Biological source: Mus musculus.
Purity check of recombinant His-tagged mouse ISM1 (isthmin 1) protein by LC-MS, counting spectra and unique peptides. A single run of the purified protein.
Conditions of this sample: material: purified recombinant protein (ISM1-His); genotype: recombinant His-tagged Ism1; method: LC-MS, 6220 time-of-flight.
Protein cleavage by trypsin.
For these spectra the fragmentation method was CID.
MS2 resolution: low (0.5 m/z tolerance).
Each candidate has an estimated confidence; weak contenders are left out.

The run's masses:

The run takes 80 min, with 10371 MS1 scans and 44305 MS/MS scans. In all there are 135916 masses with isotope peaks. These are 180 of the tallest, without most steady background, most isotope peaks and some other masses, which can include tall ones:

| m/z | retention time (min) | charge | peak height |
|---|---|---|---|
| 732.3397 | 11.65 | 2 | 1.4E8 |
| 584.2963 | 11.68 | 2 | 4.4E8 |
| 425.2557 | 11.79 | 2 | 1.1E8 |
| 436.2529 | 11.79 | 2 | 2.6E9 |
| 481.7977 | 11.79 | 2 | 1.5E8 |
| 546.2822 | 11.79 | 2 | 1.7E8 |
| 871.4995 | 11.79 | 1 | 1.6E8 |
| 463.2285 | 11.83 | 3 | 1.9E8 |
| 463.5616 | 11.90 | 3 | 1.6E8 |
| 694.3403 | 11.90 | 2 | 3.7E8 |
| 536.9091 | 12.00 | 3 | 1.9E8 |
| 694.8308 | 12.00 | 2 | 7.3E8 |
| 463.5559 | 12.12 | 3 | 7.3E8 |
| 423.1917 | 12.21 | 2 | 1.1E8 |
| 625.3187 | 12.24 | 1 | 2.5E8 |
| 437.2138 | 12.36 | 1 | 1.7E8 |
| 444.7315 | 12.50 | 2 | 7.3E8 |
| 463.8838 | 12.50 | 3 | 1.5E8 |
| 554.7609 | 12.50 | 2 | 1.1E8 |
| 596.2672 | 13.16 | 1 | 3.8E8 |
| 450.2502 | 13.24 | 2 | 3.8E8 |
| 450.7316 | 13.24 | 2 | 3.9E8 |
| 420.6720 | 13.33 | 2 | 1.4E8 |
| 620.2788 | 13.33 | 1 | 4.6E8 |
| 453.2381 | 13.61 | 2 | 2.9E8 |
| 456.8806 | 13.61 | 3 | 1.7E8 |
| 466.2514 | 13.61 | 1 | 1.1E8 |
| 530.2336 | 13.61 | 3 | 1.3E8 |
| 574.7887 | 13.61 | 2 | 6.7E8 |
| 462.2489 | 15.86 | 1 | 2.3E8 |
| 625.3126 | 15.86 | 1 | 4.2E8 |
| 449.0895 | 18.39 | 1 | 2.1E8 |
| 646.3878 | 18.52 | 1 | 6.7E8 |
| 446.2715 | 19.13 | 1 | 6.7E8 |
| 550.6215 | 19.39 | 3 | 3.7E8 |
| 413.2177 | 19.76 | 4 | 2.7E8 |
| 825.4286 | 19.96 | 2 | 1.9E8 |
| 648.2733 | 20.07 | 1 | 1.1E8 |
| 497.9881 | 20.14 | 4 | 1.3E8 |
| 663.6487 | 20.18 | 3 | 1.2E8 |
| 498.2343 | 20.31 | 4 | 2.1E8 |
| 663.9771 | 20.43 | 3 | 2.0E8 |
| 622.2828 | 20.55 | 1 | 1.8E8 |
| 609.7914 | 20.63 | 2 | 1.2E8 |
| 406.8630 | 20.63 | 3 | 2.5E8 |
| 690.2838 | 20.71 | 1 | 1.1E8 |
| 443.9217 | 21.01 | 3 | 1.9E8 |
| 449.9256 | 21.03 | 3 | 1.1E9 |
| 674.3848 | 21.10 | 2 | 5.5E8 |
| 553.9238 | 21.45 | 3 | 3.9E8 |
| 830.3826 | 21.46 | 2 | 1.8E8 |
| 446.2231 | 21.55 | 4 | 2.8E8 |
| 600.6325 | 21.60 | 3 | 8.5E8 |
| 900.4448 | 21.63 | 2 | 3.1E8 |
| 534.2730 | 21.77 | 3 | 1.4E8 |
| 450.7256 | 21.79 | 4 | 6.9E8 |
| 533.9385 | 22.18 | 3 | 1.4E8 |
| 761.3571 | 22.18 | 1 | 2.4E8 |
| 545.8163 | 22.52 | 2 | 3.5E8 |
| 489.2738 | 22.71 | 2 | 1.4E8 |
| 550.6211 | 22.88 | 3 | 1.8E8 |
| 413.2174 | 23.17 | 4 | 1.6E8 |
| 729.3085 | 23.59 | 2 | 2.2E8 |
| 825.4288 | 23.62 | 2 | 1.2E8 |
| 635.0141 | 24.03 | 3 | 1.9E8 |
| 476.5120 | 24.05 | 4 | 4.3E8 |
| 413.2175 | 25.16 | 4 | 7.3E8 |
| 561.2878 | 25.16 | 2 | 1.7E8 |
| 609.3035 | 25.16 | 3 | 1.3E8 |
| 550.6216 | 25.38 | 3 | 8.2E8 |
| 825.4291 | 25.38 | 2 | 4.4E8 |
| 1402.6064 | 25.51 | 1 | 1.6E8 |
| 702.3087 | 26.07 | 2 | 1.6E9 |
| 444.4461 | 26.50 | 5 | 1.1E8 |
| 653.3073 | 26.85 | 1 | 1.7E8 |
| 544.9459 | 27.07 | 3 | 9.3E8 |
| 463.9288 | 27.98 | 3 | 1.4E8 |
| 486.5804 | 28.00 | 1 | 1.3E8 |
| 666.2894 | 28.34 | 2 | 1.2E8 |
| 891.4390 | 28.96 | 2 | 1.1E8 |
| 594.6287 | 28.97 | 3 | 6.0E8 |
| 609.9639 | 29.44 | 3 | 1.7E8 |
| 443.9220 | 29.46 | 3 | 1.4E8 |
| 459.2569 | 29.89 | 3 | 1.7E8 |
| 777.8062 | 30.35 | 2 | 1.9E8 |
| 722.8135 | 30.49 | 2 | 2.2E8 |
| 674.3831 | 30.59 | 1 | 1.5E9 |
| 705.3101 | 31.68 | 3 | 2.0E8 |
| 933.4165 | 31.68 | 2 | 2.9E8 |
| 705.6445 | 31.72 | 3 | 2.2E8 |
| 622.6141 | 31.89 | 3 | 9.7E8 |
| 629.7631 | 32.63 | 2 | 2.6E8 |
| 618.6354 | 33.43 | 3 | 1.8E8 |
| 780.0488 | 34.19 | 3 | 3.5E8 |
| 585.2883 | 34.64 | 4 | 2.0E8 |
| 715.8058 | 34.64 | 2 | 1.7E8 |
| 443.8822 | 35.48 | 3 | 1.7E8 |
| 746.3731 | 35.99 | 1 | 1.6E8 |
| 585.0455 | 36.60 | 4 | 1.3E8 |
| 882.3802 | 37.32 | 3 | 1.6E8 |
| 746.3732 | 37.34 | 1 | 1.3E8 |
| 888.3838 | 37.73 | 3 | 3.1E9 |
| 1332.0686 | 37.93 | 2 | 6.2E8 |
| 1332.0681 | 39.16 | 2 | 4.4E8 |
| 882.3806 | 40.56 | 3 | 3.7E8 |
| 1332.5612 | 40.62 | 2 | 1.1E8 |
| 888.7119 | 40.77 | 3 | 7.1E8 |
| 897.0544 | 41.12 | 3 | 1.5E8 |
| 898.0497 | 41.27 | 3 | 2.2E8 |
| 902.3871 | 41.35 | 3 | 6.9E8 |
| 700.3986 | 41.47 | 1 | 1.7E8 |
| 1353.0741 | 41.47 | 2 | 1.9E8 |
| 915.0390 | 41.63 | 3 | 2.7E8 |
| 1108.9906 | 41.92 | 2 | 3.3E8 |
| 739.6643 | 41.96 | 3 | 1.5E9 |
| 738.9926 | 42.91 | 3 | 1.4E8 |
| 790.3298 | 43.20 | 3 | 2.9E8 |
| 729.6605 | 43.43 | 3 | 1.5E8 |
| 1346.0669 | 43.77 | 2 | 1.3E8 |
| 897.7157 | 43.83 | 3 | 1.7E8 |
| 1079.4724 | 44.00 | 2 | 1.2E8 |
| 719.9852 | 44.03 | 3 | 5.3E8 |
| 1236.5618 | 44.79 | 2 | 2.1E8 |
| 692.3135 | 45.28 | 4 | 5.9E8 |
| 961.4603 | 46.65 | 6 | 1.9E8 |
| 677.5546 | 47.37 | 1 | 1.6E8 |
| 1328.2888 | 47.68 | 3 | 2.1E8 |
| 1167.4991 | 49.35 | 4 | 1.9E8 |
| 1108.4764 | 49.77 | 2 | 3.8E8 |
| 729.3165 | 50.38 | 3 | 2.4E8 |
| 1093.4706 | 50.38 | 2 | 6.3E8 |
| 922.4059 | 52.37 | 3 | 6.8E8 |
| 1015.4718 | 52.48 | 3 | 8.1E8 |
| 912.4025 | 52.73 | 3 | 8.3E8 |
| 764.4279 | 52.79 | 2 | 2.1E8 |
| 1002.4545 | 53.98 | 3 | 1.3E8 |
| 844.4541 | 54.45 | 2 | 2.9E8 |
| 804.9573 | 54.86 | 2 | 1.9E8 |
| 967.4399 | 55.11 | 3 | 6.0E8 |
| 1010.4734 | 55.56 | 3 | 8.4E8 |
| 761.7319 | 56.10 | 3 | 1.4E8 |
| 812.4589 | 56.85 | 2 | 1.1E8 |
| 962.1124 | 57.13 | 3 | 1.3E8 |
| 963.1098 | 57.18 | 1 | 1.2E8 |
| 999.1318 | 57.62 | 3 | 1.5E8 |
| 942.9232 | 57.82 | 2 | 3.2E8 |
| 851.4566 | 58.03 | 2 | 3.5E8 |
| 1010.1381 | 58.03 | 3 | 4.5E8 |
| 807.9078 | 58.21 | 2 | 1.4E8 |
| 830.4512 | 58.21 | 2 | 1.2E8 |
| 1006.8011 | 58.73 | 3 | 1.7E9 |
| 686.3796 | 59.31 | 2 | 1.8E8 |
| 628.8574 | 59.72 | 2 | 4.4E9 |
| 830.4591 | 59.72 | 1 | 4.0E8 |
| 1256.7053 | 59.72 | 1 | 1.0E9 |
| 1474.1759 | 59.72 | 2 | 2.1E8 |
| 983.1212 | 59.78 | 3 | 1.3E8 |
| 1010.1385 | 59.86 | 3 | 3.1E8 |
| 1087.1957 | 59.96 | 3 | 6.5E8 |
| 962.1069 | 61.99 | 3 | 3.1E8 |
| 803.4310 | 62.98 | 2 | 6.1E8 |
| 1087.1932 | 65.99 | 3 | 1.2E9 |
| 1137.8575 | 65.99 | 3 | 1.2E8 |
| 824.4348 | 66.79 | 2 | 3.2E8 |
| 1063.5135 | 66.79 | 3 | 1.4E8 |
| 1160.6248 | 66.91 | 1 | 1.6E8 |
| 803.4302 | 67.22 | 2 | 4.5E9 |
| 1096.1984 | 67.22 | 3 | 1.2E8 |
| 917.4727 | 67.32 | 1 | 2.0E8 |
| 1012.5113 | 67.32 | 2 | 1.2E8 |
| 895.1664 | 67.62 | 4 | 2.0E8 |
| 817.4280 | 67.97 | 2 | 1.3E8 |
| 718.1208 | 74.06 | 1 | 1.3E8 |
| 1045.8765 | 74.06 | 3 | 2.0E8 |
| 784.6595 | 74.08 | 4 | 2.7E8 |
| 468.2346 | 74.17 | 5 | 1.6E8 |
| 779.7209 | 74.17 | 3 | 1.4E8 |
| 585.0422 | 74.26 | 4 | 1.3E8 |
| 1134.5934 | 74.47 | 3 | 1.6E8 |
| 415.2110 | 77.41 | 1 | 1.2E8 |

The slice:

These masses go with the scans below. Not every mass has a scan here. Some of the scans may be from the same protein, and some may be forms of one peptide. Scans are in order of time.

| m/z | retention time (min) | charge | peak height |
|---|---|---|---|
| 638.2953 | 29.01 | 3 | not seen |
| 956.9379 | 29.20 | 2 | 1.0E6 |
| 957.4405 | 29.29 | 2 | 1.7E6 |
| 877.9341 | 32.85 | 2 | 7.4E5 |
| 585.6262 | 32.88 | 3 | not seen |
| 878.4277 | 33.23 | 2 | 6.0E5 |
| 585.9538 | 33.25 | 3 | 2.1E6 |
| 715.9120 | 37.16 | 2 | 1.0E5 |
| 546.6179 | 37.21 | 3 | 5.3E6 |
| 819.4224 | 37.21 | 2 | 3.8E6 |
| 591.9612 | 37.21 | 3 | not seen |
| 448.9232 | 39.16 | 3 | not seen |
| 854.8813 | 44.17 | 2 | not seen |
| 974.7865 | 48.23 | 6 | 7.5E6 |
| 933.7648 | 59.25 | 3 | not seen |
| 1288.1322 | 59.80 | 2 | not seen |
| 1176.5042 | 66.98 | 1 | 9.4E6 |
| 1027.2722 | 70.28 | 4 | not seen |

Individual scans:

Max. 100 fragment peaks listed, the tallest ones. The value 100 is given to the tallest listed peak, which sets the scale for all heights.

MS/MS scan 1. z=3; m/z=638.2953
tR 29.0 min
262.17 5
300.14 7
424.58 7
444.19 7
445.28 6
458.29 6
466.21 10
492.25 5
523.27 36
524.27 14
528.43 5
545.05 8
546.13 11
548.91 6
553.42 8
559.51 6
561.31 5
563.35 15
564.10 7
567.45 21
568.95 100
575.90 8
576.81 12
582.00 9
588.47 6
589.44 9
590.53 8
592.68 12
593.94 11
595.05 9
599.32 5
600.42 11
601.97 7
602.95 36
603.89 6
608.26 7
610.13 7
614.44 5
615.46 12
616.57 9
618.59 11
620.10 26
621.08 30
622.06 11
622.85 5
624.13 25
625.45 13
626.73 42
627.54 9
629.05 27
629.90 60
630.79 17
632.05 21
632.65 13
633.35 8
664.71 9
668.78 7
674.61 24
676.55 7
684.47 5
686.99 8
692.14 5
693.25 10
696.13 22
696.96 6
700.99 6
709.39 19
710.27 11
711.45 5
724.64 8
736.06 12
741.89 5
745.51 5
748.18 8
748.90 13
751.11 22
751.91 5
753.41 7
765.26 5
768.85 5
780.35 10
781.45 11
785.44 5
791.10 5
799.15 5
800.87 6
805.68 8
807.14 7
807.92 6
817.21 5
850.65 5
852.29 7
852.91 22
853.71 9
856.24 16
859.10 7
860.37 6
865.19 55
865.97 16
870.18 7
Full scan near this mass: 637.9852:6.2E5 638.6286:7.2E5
Proposed peptide: ALDLDSSC[+71.0371]KEAADGYQR
Chance of being right: 90%
Not ruled out: none close
Marked peaks: {"865.19": "y15++", "602.95": "b11++", "523.27": "y4", "751.11": "y13++", "696.13": "b13++", "567.45": "b10++", "709.39": "y6", "524.27": "y4 M+1", "615.46": "b6", "710.27": "y6 M+1", "780.35": "y7", "466.21": "y3", "693.25": "y12++", "724.64": "b14++", "300.14": "b3"}

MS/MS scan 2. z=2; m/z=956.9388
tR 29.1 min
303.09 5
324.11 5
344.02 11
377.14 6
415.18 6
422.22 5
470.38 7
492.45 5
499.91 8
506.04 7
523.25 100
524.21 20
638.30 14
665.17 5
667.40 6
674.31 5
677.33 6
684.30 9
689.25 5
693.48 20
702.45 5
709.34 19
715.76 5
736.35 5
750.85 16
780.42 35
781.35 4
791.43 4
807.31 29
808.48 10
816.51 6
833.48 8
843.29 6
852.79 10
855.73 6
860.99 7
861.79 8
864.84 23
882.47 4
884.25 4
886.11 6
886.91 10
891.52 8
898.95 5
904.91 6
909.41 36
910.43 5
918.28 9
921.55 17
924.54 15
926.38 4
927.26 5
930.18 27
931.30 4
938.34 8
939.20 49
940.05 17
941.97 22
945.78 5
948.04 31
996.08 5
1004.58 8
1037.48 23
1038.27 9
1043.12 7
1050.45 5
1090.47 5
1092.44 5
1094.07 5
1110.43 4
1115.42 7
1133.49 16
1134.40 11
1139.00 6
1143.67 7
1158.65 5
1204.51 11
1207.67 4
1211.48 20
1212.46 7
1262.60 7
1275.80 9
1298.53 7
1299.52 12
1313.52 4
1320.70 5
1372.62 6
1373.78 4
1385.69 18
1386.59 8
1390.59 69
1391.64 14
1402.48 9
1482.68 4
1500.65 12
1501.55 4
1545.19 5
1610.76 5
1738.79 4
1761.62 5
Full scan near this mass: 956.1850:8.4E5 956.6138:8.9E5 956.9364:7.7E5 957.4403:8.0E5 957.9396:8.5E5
Same neutral mass as scan 1, at another charge and at about the same time. The peaks in common include scan 1's y4, y6, y7, y12++, y13++ and y15++.
Proposed peptide: ALDLDSSC[+71.0371]KEAADGYQR
Chance of being right: 90%
Not ruled out: none close
Marked peaks: {"523.25": "y4", "1390.59": "b13", "909.41": "y8", "780.42": "y7", "948.04": "precursor-H2O++", "807.31": "y14++", "864.84": "y15++", "1037.48": "y9", "1211.48": "y10", "693.48": "y12++", "524.21": "y4 M+1", "709.34": "y6", "1385.69": "y12", "921.55": "y16++", "750.85": "y13++", "1133.49": "b10", "1391.64": "b13 M+1", "638.30": "y5", "1500.65": "y13", "1204.51": "b11", "1134.40": "b10 M+1", "684.30": "b7-H2O", "1386.59": "y12 M+1", "1004.58": "b9", "1212.46": "y10 M+1", "1115.42": "b10-H2O", "1298.53": "y11", "1372.62": "b13-H2O", "702.45": "b7", "1610.76": "b15", "910.43": "y8 M+1", "674.31": "a7", "303.09": "y2", "1373.78": "b13-H2O M+1", "781.35": "y7 M+1", "1482.68": "y13-H2O", "1501.55": "y13 M+1", "1738.79": "b16"}

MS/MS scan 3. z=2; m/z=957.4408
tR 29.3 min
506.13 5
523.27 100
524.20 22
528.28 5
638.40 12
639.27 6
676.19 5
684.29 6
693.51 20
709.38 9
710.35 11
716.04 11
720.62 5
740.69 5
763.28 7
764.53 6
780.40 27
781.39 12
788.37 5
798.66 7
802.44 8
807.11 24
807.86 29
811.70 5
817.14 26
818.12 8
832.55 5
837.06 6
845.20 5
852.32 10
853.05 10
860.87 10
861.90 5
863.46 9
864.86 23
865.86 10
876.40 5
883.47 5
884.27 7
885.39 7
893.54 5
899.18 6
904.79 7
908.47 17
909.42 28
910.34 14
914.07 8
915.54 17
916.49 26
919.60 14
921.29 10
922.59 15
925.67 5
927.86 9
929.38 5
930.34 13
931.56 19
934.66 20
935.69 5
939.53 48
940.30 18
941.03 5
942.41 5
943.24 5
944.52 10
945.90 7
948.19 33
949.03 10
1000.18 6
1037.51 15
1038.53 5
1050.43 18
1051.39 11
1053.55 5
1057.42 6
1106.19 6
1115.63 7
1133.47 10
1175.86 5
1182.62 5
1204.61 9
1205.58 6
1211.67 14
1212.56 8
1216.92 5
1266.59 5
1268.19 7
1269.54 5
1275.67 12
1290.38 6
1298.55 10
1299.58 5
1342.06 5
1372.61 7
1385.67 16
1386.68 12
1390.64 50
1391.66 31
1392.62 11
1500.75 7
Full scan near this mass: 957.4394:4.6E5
Proposed peptide: ALDLDSSC[+71.0371]KEAADGYQR as its M+1 isotope
Chance of being right: 90%
Not ruled out: none close
Marked peaks: {"523.27": "y4", "1390.64": "b13", "948.19": "precursor-H2O++", "1391.66": "b13 M+1", "909.42": "y8", "780.40": "y7", "864.86": "y15++", "524.20": "y4 M+1", "693.51": "y12++", "1385.67": "y12", "1037.51": "y9", "910.34": "y8 M+1", "1211.67": "y10", "638.40": "y5", "1275.67": "b12", "1386.68": "y12 M+1", "781.39": "y7 M+1", "1298.55": "y11", "1133.47": "b10", "709.38": "y6", "1204.61": "b11", "1212.56": "y10 M+1", "763.28": "y7-NH3", "1372.61": "b13-H2O", "1500.75": "y13", "1205.58": "b11 M+1", "639.27": "y5 M+1", "1299.58": "y11 M+1", "1038.53": "y9 M+1", "528.28": "b5", "876.40": "b8"}

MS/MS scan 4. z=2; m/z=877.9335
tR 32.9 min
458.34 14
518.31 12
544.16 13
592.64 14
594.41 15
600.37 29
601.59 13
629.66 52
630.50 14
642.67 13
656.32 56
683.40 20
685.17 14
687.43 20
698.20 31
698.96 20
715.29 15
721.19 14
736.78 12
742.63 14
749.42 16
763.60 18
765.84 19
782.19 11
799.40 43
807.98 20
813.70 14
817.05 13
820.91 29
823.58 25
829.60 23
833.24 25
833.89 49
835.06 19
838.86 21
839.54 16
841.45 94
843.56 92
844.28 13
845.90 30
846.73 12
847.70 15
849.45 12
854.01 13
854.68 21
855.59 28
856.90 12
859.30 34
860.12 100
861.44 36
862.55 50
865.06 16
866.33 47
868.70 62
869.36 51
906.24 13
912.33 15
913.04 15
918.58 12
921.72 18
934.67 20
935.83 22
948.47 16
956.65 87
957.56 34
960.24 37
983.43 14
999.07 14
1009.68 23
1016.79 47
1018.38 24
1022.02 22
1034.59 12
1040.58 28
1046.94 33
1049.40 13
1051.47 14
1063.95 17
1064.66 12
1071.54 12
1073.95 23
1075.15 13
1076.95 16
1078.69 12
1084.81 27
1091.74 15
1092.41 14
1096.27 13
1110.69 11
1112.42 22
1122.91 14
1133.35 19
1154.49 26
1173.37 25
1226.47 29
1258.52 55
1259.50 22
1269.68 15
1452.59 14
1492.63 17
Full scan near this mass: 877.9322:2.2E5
Proposed peptide: FFSDC[+71.0371]KIQNGAQGIR
Chance of being right: 90%
Not ruled out: none close
Marked peaks: {"843.56": "y8", "956.65": "y9", "868.70": "precursor-H2O++", "1258.52": "y11", "799.40": "b6", "957.56": "y9 M+1", "1040.58": "b8", "1084.81": "y10", "1154.49": "b9", "1259.50": "y11 M+1", "687.43": "y12++", "715.29": "y7"}

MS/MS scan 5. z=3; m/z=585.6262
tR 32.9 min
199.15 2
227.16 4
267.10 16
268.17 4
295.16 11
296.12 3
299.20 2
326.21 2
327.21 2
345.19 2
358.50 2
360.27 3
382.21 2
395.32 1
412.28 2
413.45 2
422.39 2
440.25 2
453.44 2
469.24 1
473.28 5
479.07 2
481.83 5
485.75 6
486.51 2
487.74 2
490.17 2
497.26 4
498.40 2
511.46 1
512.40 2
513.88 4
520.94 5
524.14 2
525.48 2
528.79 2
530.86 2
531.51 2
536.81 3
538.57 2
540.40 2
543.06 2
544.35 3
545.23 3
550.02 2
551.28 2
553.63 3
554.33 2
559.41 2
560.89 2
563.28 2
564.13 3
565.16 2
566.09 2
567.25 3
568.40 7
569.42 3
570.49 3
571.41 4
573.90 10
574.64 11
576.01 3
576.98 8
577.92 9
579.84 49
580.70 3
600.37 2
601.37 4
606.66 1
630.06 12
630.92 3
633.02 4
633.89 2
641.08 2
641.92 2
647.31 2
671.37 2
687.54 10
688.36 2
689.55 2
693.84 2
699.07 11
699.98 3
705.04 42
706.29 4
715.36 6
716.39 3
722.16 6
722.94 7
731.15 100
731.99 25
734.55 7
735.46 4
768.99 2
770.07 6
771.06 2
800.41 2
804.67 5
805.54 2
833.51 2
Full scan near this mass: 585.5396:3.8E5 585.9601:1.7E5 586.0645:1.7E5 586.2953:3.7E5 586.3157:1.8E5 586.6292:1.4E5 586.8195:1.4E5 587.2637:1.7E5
Proposed peptide: FFSDC[+71.0371]KIQNGAQGIR
Chance of being right: 90%
Not ruled out: none close
Marked peaks: {"731.15": "y13++", "579.84": "precursor-H2O+++", "267.10": "a2", "630.06": "y11++", "295.16": "b2", "687.54": "y12++", "577.92": "b9++", "715.36": "y7", "473.28": "y4", "601.37": "y6", "497.26": "b4", "716.39": "y7 M+1", "544.35": "y5"}

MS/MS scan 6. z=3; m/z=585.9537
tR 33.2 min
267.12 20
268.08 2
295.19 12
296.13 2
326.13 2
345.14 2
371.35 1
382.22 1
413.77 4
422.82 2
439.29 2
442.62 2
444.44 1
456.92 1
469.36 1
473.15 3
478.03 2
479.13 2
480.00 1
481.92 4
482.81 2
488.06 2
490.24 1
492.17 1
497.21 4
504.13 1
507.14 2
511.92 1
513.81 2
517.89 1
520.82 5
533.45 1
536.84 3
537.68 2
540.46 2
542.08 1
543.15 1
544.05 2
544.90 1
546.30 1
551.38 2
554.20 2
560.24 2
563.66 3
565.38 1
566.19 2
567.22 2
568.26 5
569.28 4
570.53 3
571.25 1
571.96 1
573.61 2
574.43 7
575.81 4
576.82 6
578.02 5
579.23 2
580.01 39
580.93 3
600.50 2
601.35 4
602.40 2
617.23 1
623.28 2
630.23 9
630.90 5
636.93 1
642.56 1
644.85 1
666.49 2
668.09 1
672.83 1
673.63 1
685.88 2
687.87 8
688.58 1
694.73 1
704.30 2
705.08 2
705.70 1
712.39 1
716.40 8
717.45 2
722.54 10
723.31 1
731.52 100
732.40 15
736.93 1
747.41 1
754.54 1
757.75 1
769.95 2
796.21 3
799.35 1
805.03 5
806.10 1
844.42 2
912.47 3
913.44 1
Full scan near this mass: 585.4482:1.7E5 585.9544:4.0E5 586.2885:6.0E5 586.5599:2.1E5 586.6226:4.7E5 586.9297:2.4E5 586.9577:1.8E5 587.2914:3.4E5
Relative to scan 5, this peptide measures about 0.98 Da heavier. Recurring here: scan 5's b2, b4, y6, y11++, y12++ and y13++.
Proposed peptide: FFSDC[+71.0371]KIQN[+0.9840]GAQGIR
Chance of being right: 90%
Not ruled out: none close
Marked peaks: {"731.52": "y13++", "580.01": "precursor-H2O+++", "267.12": "a2", "295.19": "b2", "722.54": "y13-H2O++", "630.23": "y11++", "687.87": "y12++", "716.40": "y7", "805.03": "y14++", "520.82": "b8++", "601.35": "y6", "497.21": "b4", "912.47": "b7", "345.14": "y3", "844.42": "y8", "717.45": "y7 M+1", "602.40": "y6 M+1", "913.44": "b7 M+1"}

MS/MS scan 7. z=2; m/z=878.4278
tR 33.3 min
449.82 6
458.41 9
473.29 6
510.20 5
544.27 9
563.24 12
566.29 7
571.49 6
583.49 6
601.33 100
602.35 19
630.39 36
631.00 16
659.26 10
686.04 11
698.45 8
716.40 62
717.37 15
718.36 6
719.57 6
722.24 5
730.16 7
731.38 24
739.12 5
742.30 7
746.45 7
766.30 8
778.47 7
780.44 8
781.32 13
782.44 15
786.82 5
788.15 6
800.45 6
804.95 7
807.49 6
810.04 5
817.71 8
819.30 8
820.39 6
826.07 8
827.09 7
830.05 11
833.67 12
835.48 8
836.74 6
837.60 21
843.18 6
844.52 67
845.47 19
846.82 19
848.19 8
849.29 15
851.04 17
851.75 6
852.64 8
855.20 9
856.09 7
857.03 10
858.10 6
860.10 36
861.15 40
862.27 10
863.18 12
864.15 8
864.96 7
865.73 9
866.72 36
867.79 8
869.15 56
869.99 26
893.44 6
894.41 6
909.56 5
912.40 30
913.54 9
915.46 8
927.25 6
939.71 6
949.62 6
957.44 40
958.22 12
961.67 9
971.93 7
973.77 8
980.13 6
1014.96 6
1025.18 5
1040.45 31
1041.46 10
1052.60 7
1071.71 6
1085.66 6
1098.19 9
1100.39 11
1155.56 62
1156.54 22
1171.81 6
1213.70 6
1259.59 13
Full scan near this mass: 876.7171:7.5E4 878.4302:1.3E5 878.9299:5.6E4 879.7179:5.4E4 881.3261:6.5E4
The same neutral mass as scan 6, in a different charge state and at about the same time. Recurring here: scan 6's b7, y6, y7, y8, y11++ and y13++.
Proposed peptide: FFSDC[+71.0371]KIQN[+0.9840]GAQGIR
Chance of being right: 90%
Not ruled out: none close
Marked peaks: {"601.33": "y6", "844.52": "y8", "716.40": "y7", "1155.56": "b9", "869.15": "precursor-H2O++", "957.44": "y9", "630.39": "y11++", "1040.45": "b8", "912.40": "b7", "731.38": "y13++", "1156.54": "b9 M+1", "602.35": "y6 M+1", "845.47": "y8 M+1", "717.37": "y7 M+1", "781.32": "b6-H2O", "1259.59": "y11", "1041.46": "b8 M+1", "544.27": "y5", "913.54": "b7 M+1", "1085.66": "y10", "473.29": "y4"}

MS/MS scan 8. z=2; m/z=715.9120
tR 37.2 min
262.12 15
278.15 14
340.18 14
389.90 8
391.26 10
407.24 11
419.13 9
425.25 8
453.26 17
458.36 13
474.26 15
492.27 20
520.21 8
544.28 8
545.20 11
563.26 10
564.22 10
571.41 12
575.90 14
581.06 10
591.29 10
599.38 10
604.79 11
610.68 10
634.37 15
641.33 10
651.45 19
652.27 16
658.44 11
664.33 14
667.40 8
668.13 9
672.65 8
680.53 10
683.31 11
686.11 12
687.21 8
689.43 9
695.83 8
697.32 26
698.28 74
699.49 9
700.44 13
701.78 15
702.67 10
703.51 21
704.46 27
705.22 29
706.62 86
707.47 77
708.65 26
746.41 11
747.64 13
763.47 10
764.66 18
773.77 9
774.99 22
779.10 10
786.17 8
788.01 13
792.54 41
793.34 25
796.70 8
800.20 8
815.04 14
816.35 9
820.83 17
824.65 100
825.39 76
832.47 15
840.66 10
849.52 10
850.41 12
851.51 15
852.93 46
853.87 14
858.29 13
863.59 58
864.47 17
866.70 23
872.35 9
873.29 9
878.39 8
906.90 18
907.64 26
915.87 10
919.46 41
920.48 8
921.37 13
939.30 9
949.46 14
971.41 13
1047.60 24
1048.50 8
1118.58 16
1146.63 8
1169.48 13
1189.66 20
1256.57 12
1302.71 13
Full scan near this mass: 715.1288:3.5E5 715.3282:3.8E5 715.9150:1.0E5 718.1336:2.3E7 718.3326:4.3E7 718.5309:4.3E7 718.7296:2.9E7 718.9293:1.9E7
Proposed peptide: KLAAQSC[+71.0371]ALSLVR
Chance of being right: 90%
Not ruled out: none close
Marked peaks: {"706.62": "precursor-H2O++", "919.46": "y8", "1047.60": "y9", "1189.66": "y11", "1118.58": "y10", "832.47": "y7", "474.26": "y4", "1302.71": "y12", "658.44": "y6", "599.38": "b6", "920.48": "y8 M+1", "1048.50": "y9 M+1"}

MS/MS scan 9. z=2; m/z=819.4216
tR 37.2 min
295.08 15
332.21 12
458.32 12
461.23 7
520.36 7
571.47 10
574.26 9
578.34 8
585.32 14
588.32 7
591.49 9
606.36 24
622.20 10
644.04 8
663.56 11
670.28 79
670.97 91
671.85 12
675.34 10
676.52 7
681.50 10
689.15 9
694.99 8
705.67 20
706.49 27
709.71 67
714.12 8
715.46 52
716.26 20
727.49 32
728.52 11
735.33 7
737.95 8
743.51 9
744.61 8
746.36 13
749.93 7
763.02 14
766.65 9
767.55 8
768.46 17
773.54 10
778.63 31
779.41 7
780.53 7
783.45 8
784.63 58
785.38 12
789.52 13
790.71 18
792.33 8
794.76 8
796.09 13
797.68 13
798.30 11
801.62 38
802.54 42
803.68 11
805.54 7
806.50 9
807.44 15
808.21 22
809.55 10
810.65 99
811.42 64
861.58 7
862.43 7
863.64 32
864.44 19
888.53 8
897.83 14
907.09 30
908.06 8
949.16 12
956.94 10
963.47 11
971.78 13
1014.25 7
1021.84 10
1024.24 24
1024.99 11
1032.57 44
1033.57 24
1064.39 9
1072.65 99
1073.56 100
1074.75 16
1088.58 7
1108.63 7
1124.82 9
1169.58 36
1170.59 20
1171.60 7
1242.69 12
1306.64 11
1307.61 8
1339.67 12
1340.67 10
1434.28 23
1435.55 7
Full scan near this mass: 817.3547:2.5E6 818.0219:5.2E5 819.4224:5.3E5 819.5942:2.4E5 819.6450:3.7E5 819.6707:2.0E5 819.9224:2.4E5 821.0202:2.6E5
Proposed peptide: LNAGLHGNWTLENAK
Chance of being right: 99%
Not ruled out: none close
Marked peaks: {"810.65": "precursor-H2O++", "670.28": "y12++", "1032.57": "y9", "1169.58": "y10", "1033.57": "y9 M+1", "606.36": "b6", "1170.59": "y10 M+1", "585.32": "y10++", "763.02": "y14++", "332.21": "y3", "1339.67": "y12", "963.47": "b9", "663.56": "b7", "1306.64": "b12", "1340.67": "y12 M+1", "675.34": "y6", "1064.39": "b10", "574.26": "y5", "578.34": "a6", "1307.61": "b12 M+1", "461.23": "y4", "861.58": "y7", "588.32": "b6-H2O"}

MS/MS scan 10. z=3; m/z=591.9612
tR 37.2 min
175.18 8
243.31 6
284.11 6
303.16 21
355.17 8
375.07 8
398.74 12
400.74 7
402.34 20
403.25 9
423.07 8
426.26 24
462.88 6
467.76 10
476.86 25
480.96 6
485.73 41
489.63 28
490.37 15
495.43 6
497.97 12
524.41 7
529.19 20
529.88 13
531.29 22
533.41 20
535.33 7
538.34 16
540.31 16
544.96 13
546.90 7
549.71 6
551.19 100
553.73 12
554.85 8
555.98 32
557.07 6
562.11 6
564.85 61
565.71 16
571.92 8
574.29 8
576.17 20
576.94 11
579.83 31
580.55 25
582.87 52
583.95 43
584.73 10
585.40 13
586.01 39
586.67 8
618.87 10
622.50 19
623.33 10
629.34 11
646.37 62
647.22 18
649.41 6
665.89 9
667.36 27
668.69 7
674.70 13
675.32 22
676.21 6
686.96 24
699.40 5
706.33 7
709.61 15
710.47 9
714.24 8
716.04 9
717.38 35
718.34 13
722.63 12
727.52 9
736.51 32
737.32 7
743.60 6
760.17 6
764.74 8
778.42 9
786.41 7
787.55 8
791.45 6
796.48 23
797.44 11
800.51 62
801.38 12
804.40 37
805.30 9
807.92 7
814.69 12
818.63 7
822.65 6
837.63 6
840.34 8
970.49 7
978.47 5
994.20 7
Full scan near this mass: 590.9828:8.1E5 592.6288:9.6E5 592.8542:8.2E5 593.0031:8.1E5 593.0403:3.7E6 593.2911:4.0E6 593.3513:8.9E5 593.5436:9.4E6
Proposed peptide: VRGLPWSC[+71.0371]SADEVQR
Chance of being right: 90%
Not ruled out: none close
Marked peaks: {"800.51": "b14++", "646.37": "y5", "564.85": "b10++", "485.73": "b8++", "586.01": "precursor-H2O+++", "804.40": "y7", "717.38": "y6", "555.98": "b10-H2O++", "736.51": "b13++", "686.96": "b12++", "426.26": "b4", "796.48": "b7", "531.29": "y4", "303.16": "y2", "402.34": "y3", "533.41": "y9++", "529.19": "b9++", "622.50": "b11++", "647.22": "y5 M+1", "718.34": "y6 M+1", "398.74": "b7++", "629.34": "y5-NH3", "797.44": "b7 M+1", "778.42": "b7-H2O", "727.52": "b13-H2O++", "805.30": "y7 M+1", "175.18": "y1", "786.41": "y7-H2O", "970.49": "b8", "978.47": "y8", "699.40": "y6-H2O"}

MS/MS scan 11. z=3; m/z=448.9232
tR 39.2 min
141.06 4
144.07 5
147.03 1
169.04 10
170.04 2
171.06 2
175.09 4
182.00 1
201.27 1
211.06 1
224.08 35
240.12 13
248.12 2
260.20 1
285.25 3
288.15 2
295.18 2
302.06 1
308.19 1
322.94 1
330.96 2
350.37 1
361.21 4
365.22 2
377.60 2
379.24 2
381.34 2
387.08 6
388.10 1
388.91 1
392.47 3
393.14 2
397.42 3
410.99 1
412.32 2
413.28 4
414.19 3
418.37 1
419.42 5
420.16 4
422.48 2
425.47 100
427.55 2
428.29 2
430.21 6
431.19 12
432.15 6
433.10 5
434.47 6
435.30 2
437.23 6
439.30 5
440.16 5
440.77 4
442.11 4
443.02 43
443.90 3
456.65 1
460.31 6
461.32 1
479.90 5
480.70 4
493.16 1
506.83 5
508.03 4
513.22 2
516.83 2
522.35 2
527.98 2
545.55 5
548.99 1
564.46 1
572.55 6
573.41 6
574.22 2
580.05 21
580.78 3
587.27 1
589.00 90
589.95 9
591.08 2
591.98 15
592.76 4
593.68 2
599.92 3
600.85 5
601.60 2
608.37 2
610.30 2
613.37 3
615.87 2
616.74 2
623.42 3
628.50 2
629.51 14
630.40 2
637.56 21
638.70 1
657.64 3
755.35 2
Proposed peptide: APSMKELQVLTK
Chance of being right: 99%
Not ruled out: none close
Marked peaks: {"425.47": "y11+++", "589.00": "y10++", "580.05": "y10-H2O++", "637.56": "y11++", "169.04": "b2", "460.31": "y4", "387.08": "b4", "141.06": "a2", "361.21": "y3", "388.10": "b4 M+1", "461.32": "y4 M+1"}

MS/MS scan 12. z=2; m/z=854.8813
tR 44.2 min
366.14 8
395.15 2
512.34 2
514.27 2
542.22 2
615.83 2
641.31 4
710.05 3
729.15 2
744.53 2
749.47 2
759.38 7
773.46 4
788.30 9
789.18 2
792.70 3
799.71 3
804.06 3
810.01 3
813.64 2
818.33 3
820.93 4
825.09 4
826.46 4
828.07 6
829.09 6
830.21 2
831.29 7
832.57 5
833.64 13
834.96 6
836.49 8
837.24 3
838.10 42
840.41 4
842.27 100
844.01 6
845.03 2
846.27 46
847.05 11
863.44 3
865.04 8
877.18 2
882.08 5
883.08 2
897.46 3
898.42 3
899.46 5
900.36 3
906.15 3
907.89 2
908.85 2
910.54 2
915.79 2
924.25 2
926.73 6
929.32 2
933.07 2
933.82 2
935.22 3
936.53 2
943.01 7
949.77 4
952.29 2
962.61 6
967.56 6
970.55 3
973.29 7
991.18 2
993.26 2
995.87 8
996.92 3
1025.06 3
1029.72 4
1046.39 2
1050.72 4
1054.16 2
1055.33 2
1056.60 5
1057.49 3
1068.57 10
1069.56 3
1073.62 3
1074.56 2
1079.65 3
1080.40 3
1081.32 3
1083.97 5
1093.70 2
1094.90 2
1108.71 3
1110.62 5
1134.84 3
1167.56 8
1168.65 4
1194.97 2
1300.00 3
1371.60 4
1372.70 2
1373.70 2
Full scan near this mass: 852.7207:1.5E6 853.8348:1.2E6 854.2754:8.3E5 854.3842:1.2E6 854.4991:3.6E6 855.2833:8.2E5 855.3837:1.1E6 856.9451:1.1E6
Proposed peptide: C[+71.0371]YGFVTMSTAEEATK
Chance of being right: 90%
Not ruled out: none close
Marked peaks: {"846.27": "precursor-H2O++", "1068.57": "y10", "836.49": "y8", "366.14": "y7-H2O++", "1167.56": "y11", "967.56": "y9", "1168.65": "y11 M+1", "641.31": "b5", "1069.56": "y10 M+1", "514.27": "a4", "542.22": "b4", "395.15": "b3", "749.47": "y7"}

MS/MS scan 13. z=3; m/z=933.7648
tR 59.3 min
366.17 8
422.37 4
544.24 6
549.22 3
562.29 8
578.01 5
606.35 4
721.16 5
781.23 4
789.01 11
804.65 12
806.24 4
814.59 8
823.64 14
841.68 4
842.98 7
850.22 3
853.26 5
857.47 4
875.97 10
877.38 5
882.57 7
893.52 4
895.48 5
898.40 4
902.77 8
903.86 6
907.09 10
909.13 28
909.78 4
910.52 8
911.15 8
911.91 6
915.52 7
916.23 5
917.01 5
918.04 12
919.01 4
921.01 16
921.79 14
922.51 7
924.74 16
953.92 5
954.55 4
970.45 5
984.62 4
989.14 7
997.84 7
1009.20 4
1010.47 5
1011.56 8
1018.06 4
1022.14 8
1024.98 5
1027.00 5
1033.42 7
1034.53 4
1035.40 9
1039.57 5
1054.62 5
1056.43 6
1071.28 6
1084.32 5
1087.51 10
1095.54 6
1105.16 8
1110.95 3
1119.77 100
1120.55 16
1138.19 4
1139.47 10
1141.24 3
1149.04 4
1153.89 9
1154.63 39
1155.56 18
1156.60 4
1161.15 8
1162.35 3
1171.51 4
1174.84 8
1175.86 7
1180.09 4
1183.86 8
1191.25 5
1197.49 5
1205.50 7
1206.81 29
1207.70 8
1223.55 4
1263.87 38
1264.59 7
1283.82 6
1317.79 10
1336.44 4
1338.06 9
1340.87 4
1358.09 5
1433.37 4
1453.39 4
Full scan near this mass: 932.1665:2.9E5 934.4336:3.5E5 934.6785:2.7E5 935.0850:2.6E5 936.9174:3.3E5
Proposed peptide: SSVNC[+71.0371]PFSSQDMKYPSPFFVFGEK
Chance of being right: 90%
Not ruled out: none close
Marked peaks: {"1119.77": "y19++", "1154.63": "y10", "1263.87": "y21++", "1206.81": "y20++", "1155.56": "y10 M+1", "823.64": "b14++", "789.01": "y13++", "1317.79": "y11", "875.97": "y22+++", "910.52": "y15++", "814.59": "b14-H2O++", "1205.50": "b11-H2O", "915.52": "b16++", "544.24": "b5-H2O", "970.45": "y8", "1039.57": "y9-H2O", "953.92": "y16++", "806.24": "b7", "1223.55": "b11", "893.52": "b8"}

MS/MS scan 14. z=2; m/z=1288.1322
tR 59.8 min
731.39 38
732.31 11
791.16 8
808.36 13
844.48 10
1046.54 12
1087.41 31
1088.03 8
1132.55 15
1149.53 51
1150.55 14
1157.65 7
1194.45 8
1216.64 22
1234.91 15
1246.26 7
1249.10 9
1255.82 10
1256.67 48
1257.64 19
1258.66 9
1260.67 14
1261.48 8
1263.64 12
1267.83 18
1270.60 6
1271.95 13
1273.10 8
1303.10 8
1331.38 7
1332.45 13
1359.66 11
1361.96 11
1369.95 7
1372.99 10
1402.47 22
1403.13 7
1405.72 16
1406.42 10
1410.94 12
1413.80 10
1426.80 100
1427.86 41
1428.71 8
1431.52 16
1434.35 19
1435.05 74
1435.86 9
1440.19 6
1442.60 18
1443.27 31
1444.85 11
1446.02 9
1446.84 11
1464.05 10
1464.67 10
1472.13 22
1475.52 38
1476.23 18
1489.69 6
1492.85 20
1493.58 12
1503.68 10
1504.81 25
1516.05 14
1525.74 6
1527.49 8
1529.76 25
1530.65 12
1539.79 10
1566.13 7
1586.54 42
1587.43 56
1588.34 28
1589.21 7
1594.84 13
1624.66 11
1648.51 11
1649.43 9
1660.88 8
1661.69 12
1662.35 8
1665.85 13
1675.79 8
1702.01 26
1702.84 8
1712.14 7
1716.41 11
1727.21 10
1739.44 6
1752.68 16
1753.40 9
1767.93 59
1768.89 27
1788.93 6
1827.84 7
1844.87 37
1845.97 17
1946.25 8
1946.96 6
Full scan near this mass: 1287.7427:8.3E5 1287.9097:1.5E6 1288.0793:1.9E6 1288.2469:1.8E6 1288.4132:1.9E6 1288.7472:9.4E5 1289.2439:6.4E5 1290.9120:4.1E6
Proposed peptide: VYC[+71.0371]ENQPMLPIGLSDIPGEAMVK
Chance of being right: 90%
Not ruled out: none close
Marked peaks: {"1426.80": "y14", "1767.93": "y17", "1149.53": "b9", "1427.86": "y14 M+1", "731.39": "y7", "1844.87": "b16", "1768.89": "y17 M+1", "1529.76": "b13", "1216.64": "y12", "1845.97": "b16 M+1", "1132.55": "b9-NH3", "1150.55": "b9 M+1", "808.36": "b6", "1046.54": "y10", "1530.65": "b13 M+1", "732.31": "y7 M+1", "1359.66": "b11", "844.48": "y8", "1539.79": "y15", "1827.84": "b16-NH3"}

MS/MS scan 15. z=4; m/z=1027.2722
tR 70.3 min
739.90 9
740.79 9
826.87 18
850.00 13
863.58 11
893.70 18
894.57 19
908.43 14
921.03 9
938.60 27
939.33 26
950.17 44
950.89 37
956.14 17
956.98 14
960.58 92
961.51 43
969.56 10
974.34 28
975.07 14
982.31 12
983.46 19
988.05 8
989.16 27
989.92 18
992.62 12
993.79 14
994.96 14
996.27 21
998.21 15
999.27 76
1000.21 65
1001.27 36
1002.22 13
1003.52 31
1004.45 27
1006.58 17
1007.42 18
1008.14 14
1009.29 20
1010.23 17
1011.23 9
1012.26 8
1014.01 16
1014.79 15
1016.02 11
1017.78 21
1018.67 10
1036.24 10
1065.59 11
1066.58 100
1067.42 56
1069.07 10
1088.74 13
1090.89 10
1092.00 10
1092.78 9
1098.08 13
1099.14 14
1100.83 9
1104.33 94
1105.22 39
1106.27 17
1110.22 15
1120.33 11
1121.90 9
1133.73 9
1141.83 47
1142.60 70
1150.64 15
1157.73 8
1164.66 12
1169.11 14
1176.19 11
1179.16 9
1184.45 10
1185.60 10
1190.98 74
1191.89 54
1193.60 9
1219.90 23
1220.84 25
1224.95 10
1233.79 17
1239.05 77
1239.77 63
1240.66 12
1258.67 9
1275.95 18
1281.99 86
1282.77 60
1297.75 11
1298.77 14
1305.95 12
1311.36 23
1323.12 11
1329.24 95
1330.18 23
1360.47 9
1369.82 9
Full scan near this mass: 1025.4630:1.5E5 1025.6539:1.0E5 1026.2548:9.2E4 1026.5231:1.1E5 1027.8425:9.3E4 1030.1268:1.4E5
Proposed peptide: C[+71.0371]SEGSFLLTTFPRPVTVEPMDQLDDEEGLPEKLVIK as its M+2 isotope
Chance of being right: 75%
Not ruled out: none close
Marked peaks: {"1281.99": "y34+++", "1141.83": "y30+++", "950.17": "y25+++", "908.43": "b8", "1297.75": "y23++", "1369.82": "y12"}

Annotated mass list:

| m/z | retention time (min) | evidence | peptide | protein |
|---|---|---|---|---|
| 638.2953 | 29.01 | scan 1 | ALDLDSSC[+71.0371]KEAADGYQR | Stip1 |
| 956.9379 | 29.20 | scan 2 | ALDLDSSC[+71.0371]KEAADGYQR | Stip1 |
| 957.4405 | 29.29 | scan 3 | ALDLDSSC[+71.0371]KEAADGYQR as its M+1 isotope | Stip1 |
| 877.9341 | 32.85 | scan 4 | FFSDC[+71.0371]KIQNGAQGIR | Hnrnph1 |
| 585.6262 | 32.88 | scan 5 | FFSDC[+71.0371]KIQNGAQGIR | Hnrnph1 |
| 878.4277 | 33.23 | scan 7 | FFSDC[+71.0371]KIQN[+0.9840]GAQGIR | Hnrnph1 |
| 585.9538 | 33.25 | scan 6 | FFSDC[+71.0371]KIQN[+0.9840]GAQGIR | Hnrnph1 |
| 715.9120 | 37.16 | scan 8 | KLAAQSC[+71.0371]ALSLVR | Dhx9 |
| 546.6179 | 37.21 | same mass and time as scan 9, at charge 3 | LNAGLHGNWTLENAK | Dhx9 |
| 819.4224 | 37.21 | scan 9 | LNAGLHGNWTLENAK | Dhx9 |
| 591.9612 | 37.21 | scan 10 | VRGLPWSC[+71.0371]SADEVQR | Hnrnph1 |
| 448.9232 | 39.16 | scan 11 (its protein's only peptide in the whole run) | APSMKELQVLTK | Pm20d2 (rests on one peptide) |
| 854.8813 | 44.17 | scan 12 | C[+71.0371]YGFVTMSTAEEATK | Safb |
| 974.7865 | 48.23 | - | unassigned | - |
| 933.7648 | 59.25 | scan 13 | SSVNC[+71.0371]PFSSQDMKYPSPFFVFGEK | Dhx9 |
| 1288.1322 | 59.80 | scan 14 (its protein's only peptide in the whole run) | VYC[+71.0371]ENQPMLPIGLSDIPGEAMVK | Csnk2b (rests on one peptide) |
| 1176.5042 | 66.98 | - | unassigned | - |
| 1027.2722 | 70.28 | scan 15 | C[+71.0371]SEGSFLLTTFPRPVTVEPMDQLDDEEGLPEKLVIK as its M+2 isotope (uncertain) | Nono, if the peptide is right |

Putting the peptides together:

- Scans 4, 5, 6, 7 and 10: 2 peptides of Heterogeneous nuclear ribonucleoprotein H (Hnrnph1, O35737). These scans cover residues 15-44 of its 449 residues.
- Scans 8, 9 and 13: 3 peptides of ATP-dependent RNA helicase A (Dhx9, O70133). These scans cover residues 170-184, 238-250 and 1027-1050 of its 1380 residues.